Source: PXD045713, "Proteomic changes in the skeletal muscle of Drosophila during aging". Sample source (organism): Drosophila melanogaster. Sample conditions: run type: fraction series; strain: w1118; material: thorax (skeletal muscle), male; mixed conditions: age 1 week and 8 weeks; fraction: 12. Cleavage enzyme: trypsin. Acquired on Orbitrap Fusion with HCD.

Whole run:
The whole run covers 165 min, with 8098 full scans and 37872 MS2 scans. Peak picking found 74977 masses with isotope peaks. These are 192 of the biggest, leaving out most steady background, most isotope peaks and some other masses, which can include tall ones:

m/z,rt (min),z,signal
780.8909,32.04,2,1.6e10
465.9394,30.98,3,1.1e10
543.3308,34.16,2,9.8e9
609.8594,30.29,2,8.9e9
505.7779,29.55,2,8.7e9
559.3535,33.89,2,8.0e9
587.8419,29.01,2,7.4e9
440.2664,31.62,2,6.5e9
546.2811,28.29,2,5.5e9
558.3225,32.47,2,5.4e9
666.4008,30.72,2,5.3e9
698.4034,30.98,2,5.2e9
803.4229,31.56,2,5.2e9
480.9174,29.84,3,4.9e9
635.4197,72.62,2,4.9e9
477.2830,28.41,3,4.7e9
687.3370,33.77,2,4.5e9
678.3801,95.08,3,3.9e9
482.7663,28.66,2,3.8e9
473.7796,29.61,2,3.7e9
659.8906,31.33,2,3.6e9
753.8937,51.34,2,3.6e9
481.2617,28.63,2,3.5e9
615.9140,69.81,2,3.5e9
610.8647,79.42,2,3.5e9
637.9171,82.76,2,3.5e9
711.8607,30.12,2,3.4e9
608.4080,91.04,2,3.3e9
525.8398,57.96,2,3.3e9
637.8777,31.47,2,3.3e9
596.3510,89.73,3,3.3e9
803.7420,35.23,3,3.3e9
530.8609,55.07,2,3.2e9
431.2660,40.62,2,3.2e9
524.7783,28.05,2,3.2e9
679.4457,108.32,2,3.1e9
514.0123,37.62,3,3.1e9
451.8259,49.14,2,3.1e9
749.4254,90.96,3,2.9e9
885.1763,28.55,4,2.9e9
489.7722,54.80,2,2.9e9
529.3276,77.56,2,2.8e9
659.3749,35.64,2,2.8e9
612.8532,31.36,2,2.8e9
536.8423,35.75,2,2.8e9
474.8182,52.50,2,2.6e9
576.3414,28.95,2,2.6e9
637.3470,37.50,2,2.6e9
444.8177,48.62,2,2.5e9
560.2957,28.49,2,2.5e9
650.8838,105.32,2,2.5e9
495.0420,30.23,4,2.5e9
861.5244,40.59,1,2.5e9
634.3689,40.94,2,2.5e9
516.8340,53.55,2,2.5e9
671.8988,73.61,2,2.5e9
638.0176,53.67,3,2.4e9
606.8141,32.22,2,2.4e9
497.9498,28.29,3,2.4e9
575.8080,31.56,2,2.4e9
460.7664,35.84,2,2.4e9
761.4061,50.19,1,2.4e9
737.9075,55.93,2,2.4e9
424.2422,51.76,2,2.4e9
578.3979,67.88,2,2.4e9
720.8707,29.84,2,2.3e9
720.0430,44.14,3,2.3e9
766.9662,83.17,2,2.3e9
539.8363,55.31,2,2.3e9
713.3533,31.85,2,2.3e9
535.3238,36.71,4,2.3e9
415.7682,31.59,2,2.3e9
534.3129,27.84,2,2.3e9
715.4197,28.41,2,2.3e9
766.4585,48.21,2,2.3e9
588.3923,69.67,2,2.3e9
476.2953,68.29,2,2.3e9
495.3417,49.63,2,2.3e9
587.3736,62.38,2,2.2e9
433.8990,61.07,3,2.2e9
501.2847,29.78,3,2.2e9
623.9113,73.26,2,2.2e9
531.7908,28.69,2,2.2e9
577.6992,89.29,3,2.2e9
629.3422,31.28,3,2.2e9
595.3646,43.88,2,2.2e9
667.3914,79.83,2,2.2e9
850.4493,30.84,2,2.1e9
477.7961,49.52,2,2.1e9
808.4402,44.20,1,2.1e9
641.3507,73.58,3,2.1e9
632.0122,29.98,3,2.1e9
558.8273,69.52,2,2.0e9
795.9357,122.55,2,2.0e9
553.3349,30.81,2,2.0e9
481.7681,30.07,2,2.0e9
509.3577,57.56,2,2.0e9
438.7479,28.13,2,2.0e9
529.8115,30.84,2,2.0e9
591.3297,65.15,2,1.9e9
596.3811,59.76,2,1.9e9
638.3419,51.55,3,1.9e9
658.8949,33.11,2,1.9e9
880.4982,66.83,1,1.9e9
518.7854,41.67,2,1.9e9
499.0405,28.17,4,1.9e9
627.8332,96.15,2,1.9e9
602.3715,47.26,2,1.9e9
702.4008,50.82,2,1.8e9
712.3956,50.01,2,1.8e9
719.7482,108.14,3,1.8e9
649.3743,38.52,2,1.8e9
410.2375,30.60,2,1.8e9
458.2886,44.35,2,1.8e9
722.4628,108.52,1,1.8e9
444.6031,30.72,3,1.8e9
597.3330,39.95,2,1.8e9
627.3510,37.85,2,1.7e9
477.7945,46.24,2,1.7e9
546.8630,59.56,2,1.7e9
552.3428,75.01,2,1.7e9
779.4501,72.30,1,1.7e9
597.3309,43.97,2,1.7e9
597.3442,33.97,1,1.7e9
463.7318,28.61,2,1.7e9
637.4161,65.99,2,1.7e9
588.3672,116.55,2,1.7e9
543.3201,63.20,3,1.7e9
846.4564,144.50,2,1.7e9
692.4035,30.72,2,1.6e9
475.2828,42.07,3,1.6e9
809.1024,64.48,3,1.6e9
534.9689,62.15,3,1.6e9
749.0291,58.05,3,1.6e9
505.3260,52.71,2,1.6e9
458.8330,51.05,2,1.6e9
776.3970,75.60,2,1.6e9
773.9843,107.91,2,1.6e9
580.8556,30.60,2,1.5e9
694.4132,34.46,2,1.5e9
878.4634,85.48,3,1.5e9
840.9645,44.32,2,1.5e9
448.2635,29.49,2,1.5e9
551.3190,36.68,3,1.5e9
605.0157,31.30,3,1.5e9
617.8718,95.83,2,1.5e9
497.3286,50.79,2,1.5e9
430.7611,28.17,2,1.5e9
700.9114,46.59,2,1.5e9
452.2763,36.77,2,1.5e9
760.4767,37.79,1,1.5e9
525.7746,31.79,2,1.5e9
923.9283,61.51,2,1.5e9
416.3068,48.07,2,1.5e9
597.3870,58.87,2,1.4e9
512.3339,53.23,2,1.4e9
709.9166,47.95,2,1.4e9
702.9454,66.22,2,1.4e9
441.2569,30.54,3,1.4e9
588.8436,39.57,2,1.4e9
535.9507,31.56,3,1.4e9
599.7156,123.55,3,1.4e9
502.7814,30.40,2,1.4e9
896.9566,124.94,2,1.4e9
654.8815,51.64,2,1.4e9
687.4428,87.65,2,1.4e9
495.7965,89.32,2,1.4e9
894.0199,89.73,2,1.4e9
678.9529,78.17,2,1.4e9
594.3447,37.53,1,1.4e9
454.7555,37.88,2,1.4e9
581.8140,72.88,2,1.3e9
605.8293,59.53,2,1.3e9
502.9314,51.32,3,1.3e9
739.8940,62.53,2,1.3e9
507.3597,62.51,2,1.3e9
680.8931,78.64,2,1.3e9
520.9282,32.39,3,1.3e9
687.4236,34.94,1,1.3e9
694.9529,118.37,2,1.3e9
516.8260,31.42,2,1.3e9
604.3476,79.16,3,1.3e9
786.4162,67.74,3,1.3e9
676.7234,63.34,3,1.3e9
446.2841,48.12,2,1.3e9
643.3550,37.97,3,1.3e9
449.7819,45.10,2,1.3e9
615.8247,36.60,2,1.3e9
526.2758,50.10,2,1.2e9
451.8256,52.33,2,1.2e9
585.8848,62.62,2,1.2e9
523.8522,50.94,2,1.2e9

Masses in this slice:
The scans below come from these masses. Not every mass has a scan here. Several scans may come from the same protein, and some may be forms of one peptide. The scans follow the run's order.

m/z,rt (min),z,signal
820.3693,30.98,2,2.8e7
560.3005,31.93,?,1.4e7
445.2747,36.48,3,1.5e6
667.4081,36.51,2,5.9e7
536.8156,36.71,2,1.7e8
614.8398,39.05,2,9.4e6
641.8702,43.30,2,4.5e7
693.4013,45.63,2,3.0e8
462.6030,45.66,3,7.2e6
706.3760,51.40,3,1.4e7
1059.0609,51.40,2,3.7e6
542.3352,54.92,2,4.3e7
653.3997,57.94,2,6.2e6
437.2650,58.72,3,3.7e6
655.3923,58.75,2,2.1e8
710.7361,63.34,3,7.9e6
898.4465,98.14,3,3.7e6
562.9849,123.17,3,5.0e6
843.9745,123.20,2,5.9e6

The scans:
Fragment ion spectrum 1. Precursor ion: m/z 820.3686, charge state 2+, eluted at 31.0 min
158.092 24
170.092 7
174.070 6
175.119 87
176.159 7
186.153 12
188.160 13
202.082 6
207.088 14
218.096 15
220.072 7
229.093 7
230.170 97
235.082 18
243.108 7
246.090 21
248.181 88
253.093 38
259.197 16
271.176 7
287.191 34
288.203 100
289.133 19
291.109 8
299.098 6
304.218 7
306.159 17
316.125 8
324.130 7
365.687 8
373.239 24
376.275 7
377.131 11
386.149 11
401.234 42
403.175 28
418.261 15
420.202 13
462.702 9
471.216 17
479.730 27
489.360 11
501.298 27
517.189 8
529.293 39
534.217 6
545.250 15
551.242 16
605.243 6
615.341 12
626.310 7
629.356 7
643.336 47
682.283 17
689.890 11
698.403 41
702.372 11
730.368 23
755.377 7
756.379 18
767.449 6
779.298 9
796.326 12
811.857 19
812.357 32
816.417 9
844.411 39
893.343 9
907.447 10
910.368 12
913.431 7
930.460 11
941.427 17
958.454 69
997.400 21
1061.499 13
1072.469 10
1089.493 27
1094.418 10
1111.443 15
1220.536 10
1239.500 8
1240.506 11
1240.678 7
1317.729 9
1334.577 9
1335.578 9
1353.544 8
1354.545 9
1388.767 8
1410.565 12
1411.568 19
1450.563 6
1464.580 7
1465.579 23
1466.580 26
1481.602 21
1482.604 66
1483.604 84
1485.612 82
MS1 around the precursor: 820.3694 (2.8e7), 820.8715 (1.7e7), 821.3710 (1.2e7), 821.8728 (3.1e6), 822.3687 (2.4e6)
Possible peptides:
1) (+229.16)-GNQNSNNMMNMR (very strong)
Protein: Trailer hitch, isoform H (tral, M9PF20)
Peak identities:
158.092 y1-NH3
175.119 y1
230.170 cleaved tag
259.197 a1
287.191 b1
289.133 y2-NH3
306.159 y2
316.125 int. NSN
373.239 a2
377.131 int. NMM
401.234 b2
403.175 y3-NH3
420.202 y3
501.298 a3
529.293 b3
534.217 y4-NH3
551.242 y4
615.341 a4
626.310 b4-NH3
643.336 b4
682.283 y5
702.372 a5
730.368 b5
779.298 y6-NH3
796.326 y6
811.857 precursor-NH3++
812.357 precursor-NH3++ M+1
816.417 a6
844.411 b6
893.343 y7-NH3
910.368 y7
930.460 a7
941.427 b7-NH3
958.454 b7
997.400 y8
1061.499 a8
1072.469 b8-NH3
1089.493 b8
1094.418 y9-NH3
1111.443 y9
1220.536 b9
1239.500 y10
1240.506 y10 M+1
1334.577 b10
1335.578 b10 M+1
1353.544 y11
1354.545 y11 M+1

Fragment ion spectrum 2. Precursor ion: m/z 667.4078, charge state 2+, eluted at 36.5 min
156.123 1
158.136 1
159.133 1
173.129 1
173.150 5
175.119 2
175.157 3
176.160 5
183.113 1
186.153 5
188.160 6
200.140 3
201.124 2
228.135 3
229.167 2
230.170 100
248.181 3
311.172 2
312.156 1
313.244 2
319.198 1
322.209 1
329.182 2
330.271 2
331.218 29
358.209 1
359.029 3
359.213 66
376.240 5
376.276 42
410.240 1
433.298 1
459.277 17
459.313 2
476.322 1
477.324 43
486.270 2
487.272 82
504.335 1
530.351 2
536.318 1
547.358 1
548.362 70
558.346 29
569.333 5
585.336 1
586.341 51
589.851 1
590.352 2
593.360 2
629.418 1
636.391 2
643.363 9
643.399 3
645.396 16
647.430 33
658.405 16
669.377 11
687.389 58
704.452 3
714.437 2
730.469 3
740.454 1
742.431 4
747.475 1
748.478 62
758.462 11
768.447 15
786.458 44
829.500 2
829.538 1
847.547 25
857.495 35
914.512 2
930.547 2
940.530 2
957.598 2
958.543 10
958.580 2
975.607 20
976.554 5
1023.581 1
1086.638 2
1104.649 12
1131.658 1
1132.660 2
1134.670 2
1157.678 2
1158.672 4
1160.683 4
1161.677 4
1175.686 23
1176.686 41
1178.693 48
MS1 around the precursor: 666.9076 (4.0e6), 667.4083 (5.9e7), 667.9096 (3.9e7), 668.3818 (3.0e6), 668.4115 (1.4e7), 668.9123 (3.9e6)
Possible peptides:
1) (+229.16)-EQVTVATK(+229.16) (very strong)
Protein: Muscle-specific protein 300 kDa (Msp300, M9MRD1)
Peak identities:
173.129 int. VT-CO
183.113 int. VT-H2O
200.140 int. QV-CO
201.124 int. VT
228.135 int. QV
230.170 cleaved tag
311.172 int. QVT-H2O
329.182 int. QVT
331.218 a1
359.213 b1
376.276 y1
459.277 a2
459.313 y2-H2O
477.324 y2
487.272 b2
530.351 y3-H2O
548.362 y3
558.346 a3
586.341 b3
629.418 y4-H2O
647.430 y4
658.405 precursor-H2O++
669.377 b4-H2O
687.389 b4
730.469 y5-H2O
748.478 y5
758.462 a5
768.447 b5-H2O
786.458 b5
829.500 a6
829.538 y6-H2O
847.547 y6
857.495 b6
930.547 a7
940.530 b7-H2O
957.598 y7-H2O
958.543 b7
958.580 y7-NH3
975.607 y7

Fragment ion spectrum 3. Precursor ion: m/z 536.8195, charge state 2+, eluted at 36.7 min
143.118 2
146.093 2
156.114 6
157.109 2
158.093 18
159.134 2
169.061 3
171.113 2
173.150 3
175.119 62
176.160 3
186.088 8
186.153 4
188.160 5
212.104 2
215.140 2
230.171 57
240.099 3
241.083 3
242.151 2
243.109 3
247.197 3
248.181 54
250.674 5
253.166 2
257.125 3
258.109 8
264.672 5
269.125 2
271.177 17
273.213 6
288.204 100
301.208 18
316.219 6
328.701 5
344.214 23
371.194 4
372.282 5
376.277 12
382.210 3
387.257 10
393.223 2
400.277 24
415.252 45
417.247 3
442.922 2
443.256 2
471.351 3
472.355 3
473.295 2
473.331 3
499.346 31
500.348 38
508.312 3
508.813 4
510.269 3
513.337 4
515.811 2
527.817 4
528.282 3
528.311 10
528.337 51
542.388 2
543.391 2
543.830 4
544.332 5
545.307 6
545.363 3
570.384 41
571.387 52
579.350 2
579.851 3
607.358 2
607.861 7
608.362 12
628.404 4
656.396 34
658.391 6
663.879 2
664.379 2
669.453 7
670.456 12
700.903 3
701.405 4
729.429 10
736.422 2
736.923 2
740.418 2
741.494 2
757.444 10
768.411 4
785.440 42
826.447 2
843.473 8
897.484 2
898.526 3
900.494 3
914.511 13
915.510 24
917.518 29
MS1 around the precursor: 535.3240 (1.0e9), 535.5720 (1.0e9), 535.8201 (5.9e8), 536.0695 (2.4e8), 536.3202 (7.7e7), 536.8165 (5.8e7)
Possible peptides:
1) (+229.16)-NAIQELR (very strong)
Protein: Muscle-specific protein 300 kDa (Msp300, M9MRD1)
Peak identities:
157.109 y1-H2O
158.093 y1-NH3
175.119 y1
230.171 cleaved tag
240.099 int. QE-H2O
242.151 int. IQ
258.109 int. QE
271.177 y2-NH3
288.204 y2
316.219 a1
344.214 b1
371.194 int. IQE
387.257 a2
415.252 b2
417.247 y3
527.817 precursor-H2O++
528.282 y4-NH3
528.311 precursor-NH3++
528.337 b3
545.307 y4
628.404 a4
656.396 b4
658.391 y5
729.429 y6
757.444 a5
768.411 b5-NH3
785.440 b5
898.526 b6

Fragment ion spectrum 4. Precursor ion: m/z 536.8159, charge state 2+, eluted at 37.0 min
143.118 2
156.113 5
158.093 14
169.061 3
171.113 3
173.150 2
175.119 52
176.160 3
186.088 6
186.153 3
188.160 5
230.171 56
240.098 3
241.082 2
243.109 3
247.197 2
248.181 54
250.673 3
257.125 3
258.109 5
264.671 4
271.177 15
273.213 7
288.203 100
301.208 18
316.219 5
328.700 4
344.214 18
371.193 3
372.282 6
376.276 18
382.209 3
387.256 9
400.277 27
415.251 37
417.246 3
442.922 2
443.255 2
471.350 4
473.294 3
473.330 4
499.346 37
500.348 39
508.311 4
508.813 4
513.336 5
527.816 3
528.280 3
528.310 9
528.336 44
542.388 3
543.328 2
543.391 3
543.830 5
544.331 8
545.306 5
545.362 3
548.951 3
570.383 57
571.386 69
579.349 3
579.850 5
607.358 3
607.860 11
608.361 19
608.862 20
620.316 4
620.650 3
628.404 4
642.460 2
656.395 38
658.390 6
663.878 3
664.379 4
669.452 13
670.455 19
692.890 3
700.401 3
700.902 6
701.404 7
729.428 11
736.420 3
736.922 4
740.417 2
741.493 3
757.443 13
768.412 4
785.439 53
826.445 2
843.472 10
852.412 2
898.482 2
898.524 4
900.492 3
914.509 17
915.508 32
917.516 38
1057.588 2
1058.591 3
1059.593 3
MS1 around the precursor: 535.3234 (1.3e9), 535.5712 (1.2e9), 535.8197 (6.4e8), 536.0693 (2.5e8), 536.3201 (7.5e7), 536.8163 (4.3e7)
The same precursor as scan 3 and at about the same time. Recurring here: scan 3's b5, b6, y1, y2, y3, y4, y5 and y6.
Possible peptides:
1) (+229.16)-NAIQELR (strong)
Protein: Muscle-specific protein 300 kDa (Msp300, M9MRD1)
Peak identities:
158.093 y1-NH3
175.119 y1
230.171 cleaved tag
271.177 y2-NH3
288.203 y2
316.219 a1
344.214 b1
371.193 int. IQE
387.256 a2
415.251 b2
417.246 y3
527.816 precursor-H2O++
528.280 y4-NH3
528.310 precursor-NH3++
528.336 b3
545.306 y4
628.404 a4
656.395 b4
658.390 y5
729.428 y6
757.443 a5
768.412 b5-NH3
785.439 b5
898.524 b6

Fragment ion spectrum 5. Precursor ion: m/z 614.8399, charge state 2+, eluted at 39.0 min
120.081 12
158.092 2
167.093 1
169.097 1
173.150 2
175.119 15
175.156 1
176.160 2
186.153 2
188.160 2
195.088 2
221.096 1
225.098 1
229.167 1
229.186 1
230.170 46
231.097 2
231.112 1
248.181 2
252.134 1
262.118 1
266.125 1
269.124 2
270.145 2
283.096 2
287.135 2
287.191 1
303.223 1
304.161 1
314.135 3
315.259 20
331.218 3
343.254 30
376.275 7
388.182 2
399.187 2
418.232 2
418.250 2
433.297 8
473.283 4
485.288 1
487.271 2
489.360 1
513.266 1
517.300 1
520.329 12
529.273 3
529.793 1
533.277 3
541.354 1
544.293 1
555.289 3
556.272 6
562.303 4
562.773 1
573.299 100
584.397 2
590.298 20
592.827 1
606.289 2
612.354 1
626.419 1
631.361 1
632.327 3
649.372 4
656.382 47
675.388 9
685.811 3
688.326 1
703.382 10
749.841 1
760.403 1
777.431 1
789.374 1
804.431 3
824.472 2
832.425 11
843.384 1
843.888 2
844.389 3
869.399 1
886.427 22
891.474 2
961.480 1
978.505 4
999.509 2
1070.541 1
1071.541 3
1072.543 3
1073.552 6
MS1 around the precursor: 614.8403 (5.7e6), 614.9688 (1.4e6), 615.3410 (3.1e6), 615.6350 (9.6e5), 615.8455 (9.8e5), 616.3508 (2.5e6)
Possible peptides:
1) (+229.16)-LPTDPATER (very strong)
Protein: Muscle-specific protein 300 kDa (Msp300, M9MRD1)
Peak identities:
158.092 y1-NH3
169.097 int. PA
175.119 y1
230.170 cleaved tag
231.097 int. TE
252.134 int. PAT-H2O
270.145 int. PAT
287.135 y2-NH3
304.161 y2
314.135 int. PTD
315.259 a1
343.254 b1
388.182 y3-NH3
399.187 int. PATE
541.354 b3
555.289 y5-H2O
556.272 y5-NH3
573.299 y5
656.382 b4
688.326 y6
789.374 y7
824.472 b6
869.399 y8-NH3
886.427 y8

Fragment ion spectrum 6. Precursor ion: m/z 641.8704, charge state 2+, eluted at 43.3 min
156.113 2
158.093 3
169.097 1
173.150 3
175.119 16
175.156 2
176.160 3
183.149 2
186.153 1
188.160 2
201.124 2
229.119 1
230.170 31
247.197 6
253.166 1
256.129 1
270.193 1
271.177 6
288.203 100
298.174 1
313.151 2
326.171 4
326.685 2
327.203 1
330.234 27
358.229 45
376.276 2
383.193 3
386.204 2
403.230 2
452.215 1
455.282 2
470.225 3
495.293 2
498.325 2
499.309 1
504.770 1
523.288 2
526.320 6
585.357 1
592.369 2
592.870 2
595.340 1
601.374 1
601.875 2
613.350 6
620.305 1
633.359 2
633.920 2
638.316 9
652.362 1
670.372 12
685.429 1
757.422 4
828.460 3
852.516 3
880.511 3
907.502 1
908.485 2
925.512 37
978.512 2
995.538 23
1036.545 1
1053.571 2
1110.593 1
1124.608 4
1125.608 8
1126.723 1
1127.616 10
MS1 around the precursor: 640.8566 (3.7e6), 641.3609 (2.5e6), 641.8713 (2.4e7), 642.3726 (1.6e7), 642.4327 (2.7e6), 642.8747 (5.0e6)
Possible peptides:
1) (+229.16)-QPASGPIDLR (very strong)
Protein: Muscle-specific protein 300 kDa (Msp300, M9MRD1)
Peak identities:
158.093 y1-NH3
169.097 int. PA
175.119 y1
201.124 int. ID-CO
229.119 int. ID
230.170 cleaved tag
256.129 int. PAS
270.193 y2-H2O
271.177 y2-NH3
288.203 y2
313.151 int. PASG
326.171 int. PID
330.234 a1
358.229 b1
383.193 int. GPID
386.204 y3-NH3
403.230 y3
455.282 b2
498.325 a3
523.288 int. PASGPI
526.320 b3
585.357 a4
595.340 b4-H2O
613.350 b4
633.359 precursor-NH3++
652.362 b5-H2O
670.372 b5
757.422 y7
828.460 y8
852.516 a7
880.511 b7
907.502 y9-H2O
908.485 y9-NH3
925.512 y9
978.512 b8-NH3
995.538 b8

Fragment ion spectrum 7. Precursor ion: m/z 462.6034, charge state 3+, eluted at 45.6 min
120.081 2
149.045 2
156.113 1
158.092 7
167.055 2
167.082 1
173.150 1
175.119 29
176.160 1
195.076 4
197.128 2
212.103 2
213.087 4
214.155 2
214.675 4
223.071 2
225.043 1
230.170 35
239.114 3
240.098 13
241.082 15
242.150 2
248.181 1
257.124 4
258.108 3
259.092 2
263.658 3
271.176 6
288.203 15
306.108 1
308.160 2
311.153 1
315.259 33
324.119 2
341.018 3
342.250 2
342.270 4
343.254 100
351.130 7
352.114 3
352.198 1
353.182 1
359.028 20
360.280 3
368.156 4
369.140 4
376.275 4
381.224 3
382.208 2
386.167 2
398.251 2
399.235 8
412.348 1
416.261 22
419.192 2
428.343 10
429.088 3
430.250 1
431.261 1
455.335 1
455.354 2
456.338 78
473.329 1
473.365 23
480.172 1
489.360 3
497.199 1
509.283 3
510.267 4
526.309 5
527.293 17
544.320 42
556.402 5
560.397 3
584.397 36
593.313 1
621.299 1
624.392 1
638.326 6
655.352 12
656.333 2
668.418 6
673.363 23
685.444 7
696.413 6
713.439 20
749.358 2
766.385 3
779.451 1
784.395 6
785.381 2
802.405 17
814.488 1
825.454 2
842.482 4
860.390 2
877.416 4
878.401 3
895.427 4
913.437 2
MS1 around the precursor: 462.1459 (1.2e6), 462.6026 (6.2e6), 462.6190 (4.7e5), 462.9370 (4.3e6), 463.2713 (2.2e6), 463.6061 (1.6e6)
Possible peptides:
1) (+229.16)-IIQEEQQLR (very strong)
Protein: Muscle-specific protein 300 kDa (Msp300, M9MRD1)
Peak identities:
158.092 y1-NH3
175.119 y1
214.155 int. IQ-CO
230.170 cleaved tag
240.098 int. QE-H2O
241.082 int. EE-H2O
242.150 int. IQ
257.124 int. QQ
258.108 int. QE
259.092 int. EE
271.176 y2-NH3
288.203 y2
315.259 a1
343.254 b1
368.156 int. EQQ-H2O
386.167 int. EQQ
398.251 y3-H2O
399.235 y3-NH3
416.261 y3
428.343 a2
456.338 b2
526.309 y4-H2O
527.293 y4-NH3
544.320 y4
556.402 a3
584.397 b3
655.352 y5-H2O
656.333 y5-NH3
673.363 y5
685.444 a4
696.413 b4-NH3
713.439 b4
784.395 y6-H2O
785.381 y6-NH3
802.405 y6
814.488 a5
825.454 b5-NH3
842.482 b5
913.437 y7-NH3

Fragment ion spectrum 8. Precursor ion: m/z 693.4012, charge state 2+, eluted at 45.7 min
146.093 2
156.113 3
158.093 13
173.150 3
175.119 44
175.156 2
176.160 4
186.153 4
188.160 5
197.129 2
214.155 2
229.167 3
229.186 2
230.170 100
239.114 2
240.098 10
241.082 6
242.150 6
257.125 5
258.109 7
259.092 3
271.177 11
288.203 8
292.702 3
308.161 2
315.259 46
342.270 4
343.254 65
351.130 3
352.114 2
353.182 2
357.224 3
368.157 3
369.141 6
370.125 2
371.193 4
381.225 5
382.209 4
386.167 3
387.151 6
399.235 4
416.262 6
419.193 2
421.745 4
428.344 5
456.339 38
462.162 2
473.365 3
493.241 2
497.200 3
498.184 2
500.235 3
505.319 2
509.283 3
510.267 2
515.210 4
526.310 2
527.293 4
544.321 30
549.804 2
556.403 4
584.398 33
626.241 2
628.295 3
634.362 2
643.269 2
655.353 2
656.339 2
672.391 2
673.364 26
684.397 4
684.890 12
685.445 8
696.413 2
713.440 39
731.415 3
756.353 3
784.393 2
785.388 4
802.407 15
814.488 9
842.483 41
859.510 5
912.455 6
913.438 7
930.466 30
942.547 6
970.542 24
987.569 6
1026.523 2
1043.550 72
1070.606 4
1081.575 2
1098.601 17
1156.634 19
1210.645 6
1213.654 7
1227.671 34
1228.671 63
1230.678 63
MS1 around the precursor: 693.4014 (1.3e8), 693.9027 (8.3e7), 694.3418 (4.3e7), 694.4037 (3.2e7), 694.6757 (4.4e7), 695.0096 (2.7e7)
Same neutral mass as scan 7, at another charge and at about the same time. The peaks in common include that scan's b4, b5, y1, y2, y3, y4, y5 and y6.
Possible peptides:
1) (+229.16)-IIQEEQQLR (very strong)
Protein: Muscle-specific protein 300 kDa (Msp300, M9MRD1)
Peak identities:
158.093 y1-NH3
175.119 y1
214.155 int. IQ-CO
230.170 cleaved tag
240.098 int. QE-H2O
241.082 int. EE-H2O
242.150 int. IQ
257.125 int. QQ
258.109 int. QE
259.092 int. EE
271.177 y2-NH3
288.203 y2
315.259 a1
343.254 b1
353.182 int. IQE-H2O
368.157 int. EQQ-H2O
369.141 int. QEE-H2O
371.193 int. IQE
386.167 int. EQQ
387.151 int. QEE
399.235 y3-NH3
416.262 y3
428.344 a2
456.339 b2
500.235 int. IQEE
515.210 int. QEEQ
526.310 y4-H2O
527.293 y4-NH3
544.321 y4
556.403 a3
584.398 b3
655.353 y5-H2O
656.339 y5-NH3
673.364 y5
684.397 precursor-H2O++
684.890 precursor-NH3++
685.445 a4
696.413 b4-NH3
713.440 b4
784.393 y6-H2O
802.407 y6
814.488 a5
842.483 b5
912.455 y7-H2O
913.438 y7-NH3
930.466 y7
942.547 a6
970.542 b6
1026.523 y8-NH3
1043.550 y8
1070.606 a7
1081.575 b7-NH3
1098.601 b7

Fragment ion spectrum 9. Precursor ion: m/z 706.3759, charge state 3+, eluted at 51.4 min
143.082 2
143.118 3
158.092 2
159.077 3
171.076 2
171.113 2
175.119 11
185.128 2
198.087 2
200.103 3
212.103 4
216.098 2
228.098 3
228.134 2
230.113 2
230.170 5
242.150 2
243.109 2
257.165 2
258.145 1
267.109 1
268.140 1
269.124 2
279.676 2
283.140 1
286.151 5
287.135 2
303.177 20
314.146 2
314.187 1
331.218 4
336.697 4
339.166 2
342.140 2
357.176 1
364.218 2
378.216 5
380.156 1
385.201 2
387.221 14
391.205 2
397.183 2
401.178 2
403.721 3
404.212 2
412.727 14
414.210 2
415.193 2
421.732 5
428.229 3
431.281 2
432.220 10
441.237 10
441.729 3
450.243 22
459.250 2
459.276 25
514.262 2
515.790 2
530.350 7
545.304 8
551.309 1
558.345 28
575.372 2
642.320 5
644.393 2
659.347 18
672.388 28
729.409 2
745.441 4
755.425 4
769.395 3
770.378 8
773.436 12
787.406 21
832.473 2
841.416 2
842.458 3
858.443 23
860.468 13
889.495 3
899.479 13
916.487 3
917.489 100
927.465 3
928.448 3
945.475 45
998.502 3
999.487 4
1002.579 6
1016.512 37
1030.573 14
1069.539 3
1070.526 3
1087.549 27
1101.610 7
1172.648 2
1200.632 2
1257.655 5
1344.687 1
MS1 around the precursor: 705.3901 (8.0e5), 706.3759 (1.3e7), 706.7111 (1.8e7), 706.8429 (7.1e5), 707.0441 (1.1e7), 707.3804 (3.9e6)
Possible peptides:
1) (+229.16)-TQVNTSGLAASAQNLEQR (very strong)
Protein: Muscle-specific protein 300 kDa (Msp300, M9MRD1)
Peak identities:
143.082 int. AA
143.118 int. GL-CO
158.092 y1-NH3
159.077 int. AS
171.113 int. GL
175.119 y1
185.128 int. LA
198.087 int. NT-H2O
200.103 int. AQ
212.103 int. AAS-H2O
216.098 int. NT
228.134 int. QV
230.113 int. AAS
230.170 cleaved tag
242.150 int. GLA
243.109 int. QN
258.145 int. SGL
269.124 int. SAQ-H2O
286.151 y2-NH3
287.135 int. SAQ
303.177 y2
314.146 int. AQN
331.218 b1
339.166 int. NLE-H2O
357.176 int. NLE
385.201 y6-H2O++
401.178 int. SAQN
414.210 y3-H2O
415.193 y3-NH3
431.281 a2
432.220 y3
459.276 b2
530.350 a3
545.304 y4
558.345 b3
642.320 y5-NH3
644.393 a4
659.347 y5
672.388 b4
745.441 a5
755.425 b5-H2O
769.395 y6-H2O
770.378 y6-NH3
773.436 b5
787.406 y6
832.473 a6
841.416 y7-NH3
842.458 b6-H2O
858.443 y7
860.468 b6
889.495 a7
899.479 b7-H2O
917.489 b7
927.465 y8-H2O
928.448 y8-NH3
945.475 y8
998.502 y9-H2O
999.487 y9-NH3
1002.579 a8
1016.512 y9
1030.573 b8
1069.539 y10-H2O
1070.526 y10-NH3
1087.549 y10
1101.610 b9
1172.648 b10
1200.632 y11
1257.655 y12
1344.687 y13

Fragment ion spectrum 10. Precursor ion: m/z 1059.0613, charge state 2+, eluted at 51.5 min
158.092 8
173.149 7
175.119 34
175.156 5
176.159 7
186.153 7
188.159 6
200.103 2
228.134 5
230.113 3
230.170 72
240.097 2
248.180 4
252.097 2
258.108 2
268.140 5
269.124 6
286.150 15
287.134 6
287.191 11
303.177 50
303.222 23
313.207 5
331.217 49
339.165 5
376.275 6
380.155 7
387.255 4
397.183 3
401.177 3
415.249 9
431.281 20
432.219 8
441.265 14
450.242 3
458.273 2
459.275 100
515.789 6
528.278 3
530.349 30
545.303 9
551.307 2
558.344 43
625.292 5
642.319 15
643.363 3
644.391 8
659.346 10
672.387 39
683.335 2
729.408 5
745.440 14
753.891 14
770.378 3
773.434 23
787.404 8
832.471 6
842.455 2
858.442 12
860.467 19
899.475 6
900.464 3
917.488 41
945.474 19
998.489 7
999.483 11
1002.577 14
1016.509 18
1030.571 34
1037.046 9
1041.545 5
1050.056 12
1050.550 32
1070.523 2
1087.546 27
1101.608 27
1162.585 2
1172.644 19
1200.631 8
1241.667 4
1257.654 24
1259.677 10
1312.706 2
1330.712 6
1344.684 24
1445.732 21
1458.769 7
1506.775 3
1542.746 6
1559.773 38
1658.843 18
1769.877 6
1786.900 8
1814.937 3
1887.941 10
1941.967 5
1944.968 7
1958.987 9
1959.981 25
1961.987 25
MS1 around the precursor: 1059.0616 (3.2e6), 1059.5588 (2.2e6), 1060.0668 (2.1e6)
The same neutral mass as scan 9, in a different charge state and at about the same time. Recurring here: scan 9's y6, y7, y8, y9, y10, y11, y12 and y13.
Possible peptides:
1) (+229.16)-TQVNTSGLAASAQNLEQR (very strong)
Protein: Muscle-specific protein 300 kDa (Msp300, M9MRD1)
Peak identities:
158.092 y1-NH3
175.119 y1
200.103 int. AQ
228.134 int. QV
230.113 int. AAS
230.170 cleaved tag
240.097 int. EQ-H2O
258.108 int. EQ
269.124 int. SAQ-H2O
286.150 y2-NH3
287.134 int. SAQ
303.177 y2
303.222 a1
331.217 b1
401.177 int. SAQN
431.281 a2
432.219 y3
441.265 b2-H2O
459.275 b2
528.278 y4-NH3
530.349 a3
545.303 y4
558.344 b3
642.319 y5-NH3
644.391 a4
659.346 y5
672.387 b4
745.440 a5
770.378 y6-NH3
773.434 b5
787.404 y6
832.471 a6
842.455 b6-H2O
858.442 y7
860.467 b6
899.475 b7-H2O
900.464 b7-NH3
917.488 b7
945.474 y8
999.483 y9-NH3
1002.577 a8
1016.509 y9
1030.571 b8
1050.056 precursor-H2O++
1050.550 precursor-NH3++
1070.523 y10-NH3
1087.546 y10
1101.608 b9
1172.644 b10
1200.631 y11
1241.667 b11-H2O
1257.654 y12
1259.677 b11
1312.706 b12-H2O
1330.712 b12
1344.684 y13
1445.732 y14
1458.769 b13
1542.746 y15-NH3
1559.773 y15
1658.843 y16
1769.877 y17-NH3
1786.900 y17
1814.937 b16

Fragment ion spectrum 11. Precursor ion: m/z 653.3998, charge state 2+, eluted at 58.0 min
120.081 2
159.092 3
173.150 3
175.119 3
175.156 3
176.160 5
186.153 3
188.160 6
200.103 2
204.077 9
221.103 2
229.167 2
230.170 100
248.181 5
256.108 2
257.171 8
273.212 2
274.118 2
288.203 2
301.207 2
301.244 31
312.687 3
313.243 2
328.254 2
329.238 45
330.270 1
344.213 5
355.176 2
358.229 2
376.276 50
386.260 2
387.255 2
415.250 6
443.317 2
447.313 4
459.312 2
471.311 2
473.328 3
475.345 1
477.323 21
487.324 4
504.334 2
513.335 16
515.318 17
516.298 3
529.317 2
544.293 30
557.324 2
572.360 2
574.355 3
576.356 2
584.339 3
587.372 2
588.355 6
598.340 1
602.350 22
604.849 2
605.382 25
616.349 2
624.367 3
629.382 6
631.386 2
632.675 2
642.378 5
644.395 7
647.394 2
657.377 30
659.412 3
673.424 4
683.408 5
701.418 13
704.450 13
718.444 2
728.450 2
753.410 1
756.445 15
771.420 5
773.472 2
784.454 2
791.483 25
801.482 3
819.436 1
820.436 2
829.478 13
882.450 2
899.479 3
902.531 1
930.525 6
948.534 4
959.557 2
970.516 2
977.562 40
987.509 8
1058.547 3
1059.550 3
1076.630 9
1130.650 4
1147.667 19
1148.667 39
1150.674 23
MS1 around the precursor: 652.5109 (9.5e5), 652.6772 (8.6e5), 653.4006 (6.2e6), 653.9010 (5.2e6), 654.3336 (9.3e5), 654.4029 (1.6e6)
Possible peptides:
1) (+229.16)-VWSVQTK(+229.16) (very strong)
Protein: Protein Notchless (Nle, Q9VPR4)
Peak identities:
159.092 immonium W
230.170 cleaved tag
256.108 int. WS-H2O
274.118 int. WS
301.244 a1
329.238 b1
344.213 y4-NH3++
376.276 y1
459.312 y2-H2O
477.323 y2
487.324 a2
515.318 b2
574.355 a3
584.339 b3-H2O
587.372 y3-H2O
588.355 y3-NH3
602.350 b3
605.382 y3
644.395 precursor-H2O++
673.424 a4
683.408 b4-H2O
701.418 b4
704.450 y4
773.472 y5-H2O
791.483 y5
801.482 a5
829.478 b5
902.531 a6
930.525 b6
959.557 y6-H2O
977.562 y6

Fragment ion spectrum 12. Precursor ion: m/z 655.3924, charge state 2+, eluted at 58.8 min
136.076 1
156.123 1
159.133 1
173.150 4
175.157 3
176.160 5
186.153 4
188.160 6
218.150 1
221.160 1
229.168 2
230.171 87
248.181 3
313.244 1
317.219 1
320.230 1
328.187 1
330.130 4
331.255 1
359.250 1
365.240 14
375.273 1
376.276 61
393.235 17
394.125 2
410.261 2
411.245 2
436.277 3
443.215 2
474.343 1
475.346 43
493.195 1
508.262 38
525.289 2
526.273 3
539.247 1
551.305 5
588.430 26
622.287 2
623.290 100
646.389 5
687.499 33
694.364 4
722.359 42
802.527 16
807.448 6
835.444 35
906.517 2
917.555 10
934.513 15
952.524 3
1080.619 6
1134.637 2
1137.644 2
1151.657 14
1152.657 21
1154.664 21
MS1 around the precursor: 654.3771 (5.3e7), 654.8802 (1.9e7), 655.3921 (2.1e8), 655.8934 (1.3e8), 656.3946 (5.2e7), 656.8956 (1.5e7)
Possible peptides:
1) (+229.16)-YDDVIVK(+229.16) (very strong)
Protein: Muscle-specific protein 300 kDa (Msp300, M9MRD1)
Peak identities:
136.076 immonium Y
230.171 cleaved tag
328.187 int. DVI
330.130 int. DDV
359.250 y1-NH3
365.240 a1
376.276 y1
393.235 b1
443.215 int. DDVI
475.346 y2
508.262 b2
588.430 y3
623.290 b3
646.389 precursor-H2O++
687.499 y4
694.364 a4
722.359 b4
802.527 y5
807.448 a5
835.444 b5
906.517 a6
917.555 y6
934.513 b6

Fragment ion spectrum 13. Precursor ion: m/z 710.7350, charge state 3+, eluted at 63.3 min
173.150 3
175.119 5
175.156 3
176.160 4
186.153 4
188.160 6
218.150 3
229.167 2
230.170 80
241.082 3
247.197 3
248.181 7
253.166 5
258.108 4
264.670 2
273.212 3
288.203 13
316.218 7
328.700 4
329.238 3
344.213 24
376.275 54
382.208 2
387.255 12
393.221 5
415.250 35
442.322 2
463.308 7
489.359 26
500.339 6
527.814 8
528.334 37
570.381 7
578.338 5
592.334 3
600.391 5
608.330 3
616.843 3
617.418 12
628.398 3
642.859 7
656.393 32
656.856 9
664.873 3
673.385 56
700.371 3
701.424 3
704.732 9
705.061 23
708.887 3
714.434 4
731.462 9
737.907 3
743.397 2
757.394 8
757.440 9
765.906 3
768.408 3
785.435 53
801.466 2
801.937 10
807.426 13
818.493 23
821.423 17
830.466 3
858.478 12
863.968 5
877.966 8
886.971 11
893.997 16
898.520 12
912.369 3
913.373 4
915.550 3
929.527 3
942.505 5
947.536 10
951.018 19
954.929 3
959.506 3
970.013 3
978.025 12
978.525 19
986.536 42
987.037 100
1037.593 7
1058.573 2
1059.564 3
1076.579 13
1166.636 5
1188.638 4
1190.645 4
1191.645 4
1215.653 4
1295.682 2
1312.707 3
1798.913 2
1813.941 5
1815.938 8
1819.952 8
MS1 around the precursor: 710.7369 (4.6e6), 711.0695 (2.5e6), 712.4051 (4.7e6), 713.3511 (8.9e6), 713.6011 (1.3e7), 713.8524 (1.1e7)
Compared with scan 3, this peptide measures about 1057.56 Da heavier. Recurring here: that scan's b1, b2, b3, b4, b5 and b6.
Possible peptides:
1) (+229.16)-NAIQELREESNQLK(+229.16) (very strong)
Protein: Muscle-specific protein 300 kDa (Msp300, M9MRD1)
Peak identities:
230.170 cleaved tag
258.108 int. QE
316.218 a1
344.213 b1
376.275 y1
387.255 a2
415.250 b2
489.359 y2
500.339 a3
527.814 b7++
528.334 b3
592.334 b8++
600.391 y3-NH3
608.330 y8-NH3++
616.843 y8++
617.418 y3
628.398 a4
656.393 b4
656.856 b9++
664.873 y9-NH3++
673.385 y9++
700.371 b10++
704.732 precursor-H2O+++
705.061 precursor-NH3+++
714.434 y4-NH3
731.462 y4
737.907 y10++
757.394 b11++
757.440 a5
768.408 b5-NH3
785.435 b5
801.466 y5-NH3
801.937 y11++
818.493 y5
821.423 b12++
858.478 y12++
877.966 b13++
893.997 y13++
898.520 b6
929.527 y6-H2O
947.536 y6
1037.593 b7-NH3
1058.573 y7-H2O
1076.579 y7
1166.636 b8-NH3
1215.653 y8-NH3
1295.682 b9-NH3
1312.707 b9

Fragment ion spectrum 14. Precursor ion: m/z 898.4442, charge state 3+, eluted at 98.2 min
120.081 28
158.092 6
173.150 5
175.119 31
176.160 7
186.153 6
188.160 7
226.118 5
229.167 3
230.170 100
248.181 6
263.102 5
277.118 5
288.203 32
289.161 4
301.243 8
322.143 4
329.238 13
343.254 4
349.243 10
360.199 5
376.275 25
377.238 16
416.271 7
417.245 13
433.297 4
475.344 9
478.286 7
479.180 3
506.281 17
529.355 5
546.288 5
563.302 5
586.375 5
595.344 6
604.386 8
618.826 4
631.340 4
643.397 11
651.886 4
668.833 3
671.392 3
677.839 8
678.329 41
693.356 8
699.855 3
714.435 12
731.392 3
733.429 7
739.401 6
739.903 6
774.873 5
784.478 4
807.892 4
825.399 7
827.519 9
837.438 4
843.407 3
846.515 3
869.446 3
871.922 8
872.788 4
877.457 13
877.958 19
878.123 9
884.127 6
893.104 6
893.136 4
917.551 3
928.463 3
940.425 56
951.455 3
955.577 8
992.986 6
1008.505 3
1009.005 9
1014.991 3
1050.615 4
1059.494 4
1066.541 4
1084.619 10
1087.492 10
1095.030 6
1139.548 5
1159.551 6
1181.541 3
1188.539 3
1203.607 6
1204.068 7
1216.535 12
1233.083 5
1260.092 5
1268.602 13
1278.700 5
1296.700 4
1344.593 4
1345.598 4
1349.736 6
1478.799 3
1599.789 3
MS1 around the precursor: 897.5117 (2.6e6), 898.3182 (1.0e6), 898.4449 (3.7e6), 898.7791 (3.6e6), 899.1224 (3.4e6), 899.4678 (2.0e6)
Possible peptides:
1) (+229.16)-FEGDFDFEQANNK(+229.16)FEELR (very strong)
Protein: Trailer hitch, isoform H (tral, M9PF20)
Peak identities:
120.081 immonium F
158.092 y1-NH3
175.119 y1
230.170 cleaved tag
288.203 y2
349.243 a1
377.238 b1
417.245 y3
478.286 a2
506.281 b2
546.288 y4
563.302 b3
631.340 y8-NH3++
678.329 b4
693.356 y5
739.401 y10++
739.903 y10++ M+1
825.399 b5
877.457 y12++
877.958 y12++ M+1
940.425 b6
1008.505 y14++
1050.615 y6
1059.494 a7
1087.492 b7
1188.539 a8
1216.535 b8
1278.700 y8
1344.593 b9
1345.598 b9 M+1
1349.736 y9

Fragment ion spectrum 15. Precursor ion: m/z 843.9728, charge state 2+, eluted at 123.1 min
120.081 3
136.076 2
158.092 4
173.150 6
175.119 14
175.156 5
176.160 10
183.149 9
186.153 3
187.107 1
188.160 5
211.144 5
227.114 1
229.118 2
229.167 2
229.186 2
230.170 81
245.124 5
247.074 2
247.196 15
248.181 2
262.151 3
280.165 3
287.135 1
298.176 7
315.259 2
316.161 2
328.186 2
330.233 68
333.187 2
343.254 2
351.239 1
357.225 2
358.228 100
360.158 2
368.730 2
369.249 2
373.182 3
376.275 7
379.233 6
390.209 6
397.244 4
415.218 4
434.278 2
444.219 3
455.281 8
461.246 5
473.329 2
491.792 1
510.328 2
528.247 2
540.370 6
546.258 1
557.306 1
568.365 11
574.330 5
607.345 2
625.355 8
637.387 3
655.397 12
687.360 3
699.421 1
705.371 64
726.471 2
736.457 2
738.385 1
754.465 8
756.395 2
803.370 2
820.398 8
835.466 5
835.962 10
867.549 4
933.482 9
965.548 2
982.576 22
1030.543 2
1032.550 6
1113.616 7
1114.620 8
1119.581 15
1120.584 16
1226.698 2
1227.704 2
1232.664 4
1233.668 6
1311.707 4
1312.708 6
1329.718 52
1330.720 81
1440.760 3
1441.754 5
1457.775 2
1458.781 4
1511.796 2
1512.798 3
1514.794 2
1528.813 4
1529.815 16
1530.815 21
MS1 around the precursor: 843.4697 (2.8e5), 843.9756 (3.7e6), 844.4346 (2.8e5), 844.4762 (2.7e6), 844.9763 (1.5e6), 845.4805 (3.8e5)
Possible peptides:
1) (+229.16)-QPISVLDMLAGASR (very strong)
Protein: Trailer hitch, isoform H (tral, M9PF20)
Peak identities:
158.092 y1-NH3
175.119 y1
183.149 int. PI-CO
187.107 int. SV
211.144 int. PI
229.118 int. LD
230.170 cleaved tag
245.124 y2-NH3
247.074 int. DM
262.151 y2
280.165 int. PIS-H2O
287.135 int. AGAS
298.176 int. PIS
316.161 y3-NH3
328.186 int. VLD
330.233 a1
333.187 y3
358.228 b1
360.158 int. LDM
373.182 y4-NH3
390.209 y4
397.244 int. PISV
415.218 int. SVLD
444.219 y5-NH3
455.281 b2
461.246 y5
510.328 int. PISVL
540.370 a3
557.306 y6-NH3
568.365 b3
574.330 y6
625.355 int. PISVLD
637.387 b4-H2O
655.397 b4
687.360 y7-H2O
705.371 y7
726.471 a5
736.457 b5-H2O
754.465 b5
803.370 y8-NH3
820.398 y8
835.466 precursor-NH3++
835.962 precursor-NH3++ M+1
867.549 b6
933.482 y9
965.548 b7-NH3
982.576 b7
1032.550 y10
1113.616 b8
1114.620 b8 M+1
1119.581 y11
1120.584 y11 M+1
1226.698 b9
1227.704 b9 M+1
1232.664 y12
1311.707 y13-H2O
1312.708 y13-H2O M+1
1329.718 y13
1330.720 y13 M+1

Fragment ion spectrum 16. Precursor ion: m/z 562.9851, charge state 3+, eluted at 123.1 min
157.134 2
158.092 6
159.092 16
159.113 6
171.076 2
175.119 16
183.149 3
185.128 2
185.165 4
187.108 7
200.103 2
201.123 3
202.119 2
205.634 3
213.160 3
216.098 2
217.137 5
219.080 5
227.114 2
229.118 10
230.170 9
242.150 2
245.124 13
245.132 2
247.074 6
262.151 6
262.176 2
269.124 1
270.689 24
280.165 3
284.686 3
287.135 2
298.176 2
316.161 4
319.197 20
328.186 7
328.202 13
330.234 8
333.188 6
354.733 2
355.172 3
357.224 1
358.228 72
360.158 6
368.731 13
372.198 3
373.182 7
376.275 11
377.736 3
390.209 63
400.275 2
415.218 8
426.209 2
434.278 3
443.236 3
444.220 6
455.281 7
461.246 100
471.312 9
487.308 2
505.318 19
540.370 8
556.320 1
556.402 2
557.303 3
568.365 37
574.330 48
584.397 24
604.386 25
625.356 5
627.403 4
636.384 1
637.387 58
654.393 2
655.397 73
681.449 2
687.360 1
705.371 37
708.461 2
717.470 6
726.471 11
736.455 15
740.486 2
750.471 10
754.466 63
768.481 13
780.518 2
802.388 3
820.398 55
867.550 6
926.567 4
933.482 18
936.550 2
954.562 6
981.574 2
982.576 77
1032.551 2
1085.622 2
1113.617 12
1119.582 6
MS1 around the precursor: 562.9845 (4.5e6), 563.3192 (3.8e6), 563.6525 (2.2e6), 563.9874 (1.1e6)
Same neutral mass as scan 15, at another charge and at about the same time. Shared peaks include scan 15's y4, y5, y6, y7, y8, y9, y10 and y11.
Possible peptides:
1) (+229.16)-QPISVLDMLAGASR (very strong)
Protein: Trailer hitch, isoform H (tral, M9PF20)
Peak identities:
157.134 int. LA-CO
158.092 y1-NH3
159.113 int. SV-CO
175.119 y1
185.128 int. LA
185.165 int. VL-CO
187.108 int. SV
200.103 int. AGA
201.123 int. IS
213.160 int. VL
216.098 int. GAS
217.137 int. ML-CO
219.080 int. DM-CO
229.118 int. LD
230.170 cleaved tag
242.150 int. LAG
245.124 y2-NH3
245.132 int. ML
247.074 int. DM
262.151 y2
280.165 int. PIS-H2O
287.135 int. AGAS
298.176 int. PIS
316.161 y3-NH3
328.186 int. VLD
330.234 a1
333.188 y3
358.228 b1
360.158 int. LDM
372.198 y4-H2O
373.182 y4-NH3
390.209 y4
415.218 int. SVLD
443.236 y5-H2O
444.220 y5-NH3
455.281 b2
461.246 y5
540.370 a3
556.320 y6-H2O
568.365 b3
574.330 y6
625.356 int. PISVLD
627.403 a4
637.387 b4-H2O
655.397 b4
687.360 y7-H2O
705.371 y7
726.471 a5
736.455 b5-H2O
754.466 b5
802.388 y8-H2O
820.398 y8
867.550 b6
933.482 y9
982.576 b7
1032.551 y10
1085.622 a8
1113.617 b8
1119.582 y11

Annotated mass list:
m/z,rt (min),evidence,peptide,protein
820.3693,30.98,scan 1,(+229.16)-GNQNSNNMMNMR,tral
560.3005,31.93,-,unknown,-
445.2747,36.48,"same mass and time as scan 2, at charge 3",(+229.16)-EQVTVATK(+229.16),Msp300
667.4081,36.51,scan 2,(+229.16)-EQVTVATK(+229.16),Msp300
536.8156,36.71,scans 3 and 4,(+229.16)-NAIQELR,Msp300
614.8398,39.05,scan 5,(+229.16)-LPTDPATER,Msp300
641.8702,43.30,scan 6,(+229.16)-QPASGPIDLR,Msp300
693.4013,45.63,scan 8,(+229.16)-IIQEEQQLR,Msp300
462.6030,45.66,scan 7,(+229.16)-IIQEEQQLR,Msp300
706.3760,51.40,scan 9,(+229.16)-TQVNTSGLAASAQNLEQR,Msp300
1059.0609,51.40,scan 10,(+229.16)-TQVNTSGLAASAQNLEQR,Msp300
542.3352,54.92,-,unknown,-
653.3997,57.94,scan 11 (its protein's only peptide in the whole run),(+229.16)-VWSVQTK(+229.16),Nle (rests on one peptide)
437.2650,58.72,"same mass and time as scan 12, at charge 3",(+229.16)-YDDVIVK(+229.16),Msp300
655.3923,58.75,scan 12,(+229.16)-YDDVIVK(+229.16),Msp300
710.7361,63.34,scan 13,(+229.16)-NAIQELREESNQLK(+229.16),Msp300
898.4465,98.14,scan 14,(+229.16)-FEGDFDFEQANNK(+229.16)FEELR,tral
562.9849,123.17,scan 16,(+229.16)-QPISVLDMLAGASR,tral
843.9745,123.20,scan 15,(+229.16)-QPISVLDMLAGASR,tral

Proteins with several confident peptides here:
- Scans 1, 14, 15 and 16: 3 peptides of Trailer hitch, isoform H (tral, M9PF20). These scans cover residues 206-219, 363-374 and 407-424 of its 657 residues.
- Scans 2, 3, 4, 5, 6, 7, 8, 9, 10, 12 and 13: 8 peptides of Muscle-specific protein 300 kDa (Msp300, M9MRD1). These scans cover residues 7386-7392, 7811-7824, 8318-8326, 8406-8414, 8545-8552, 9311-9320 and 11583-11600 of its 12345 residues.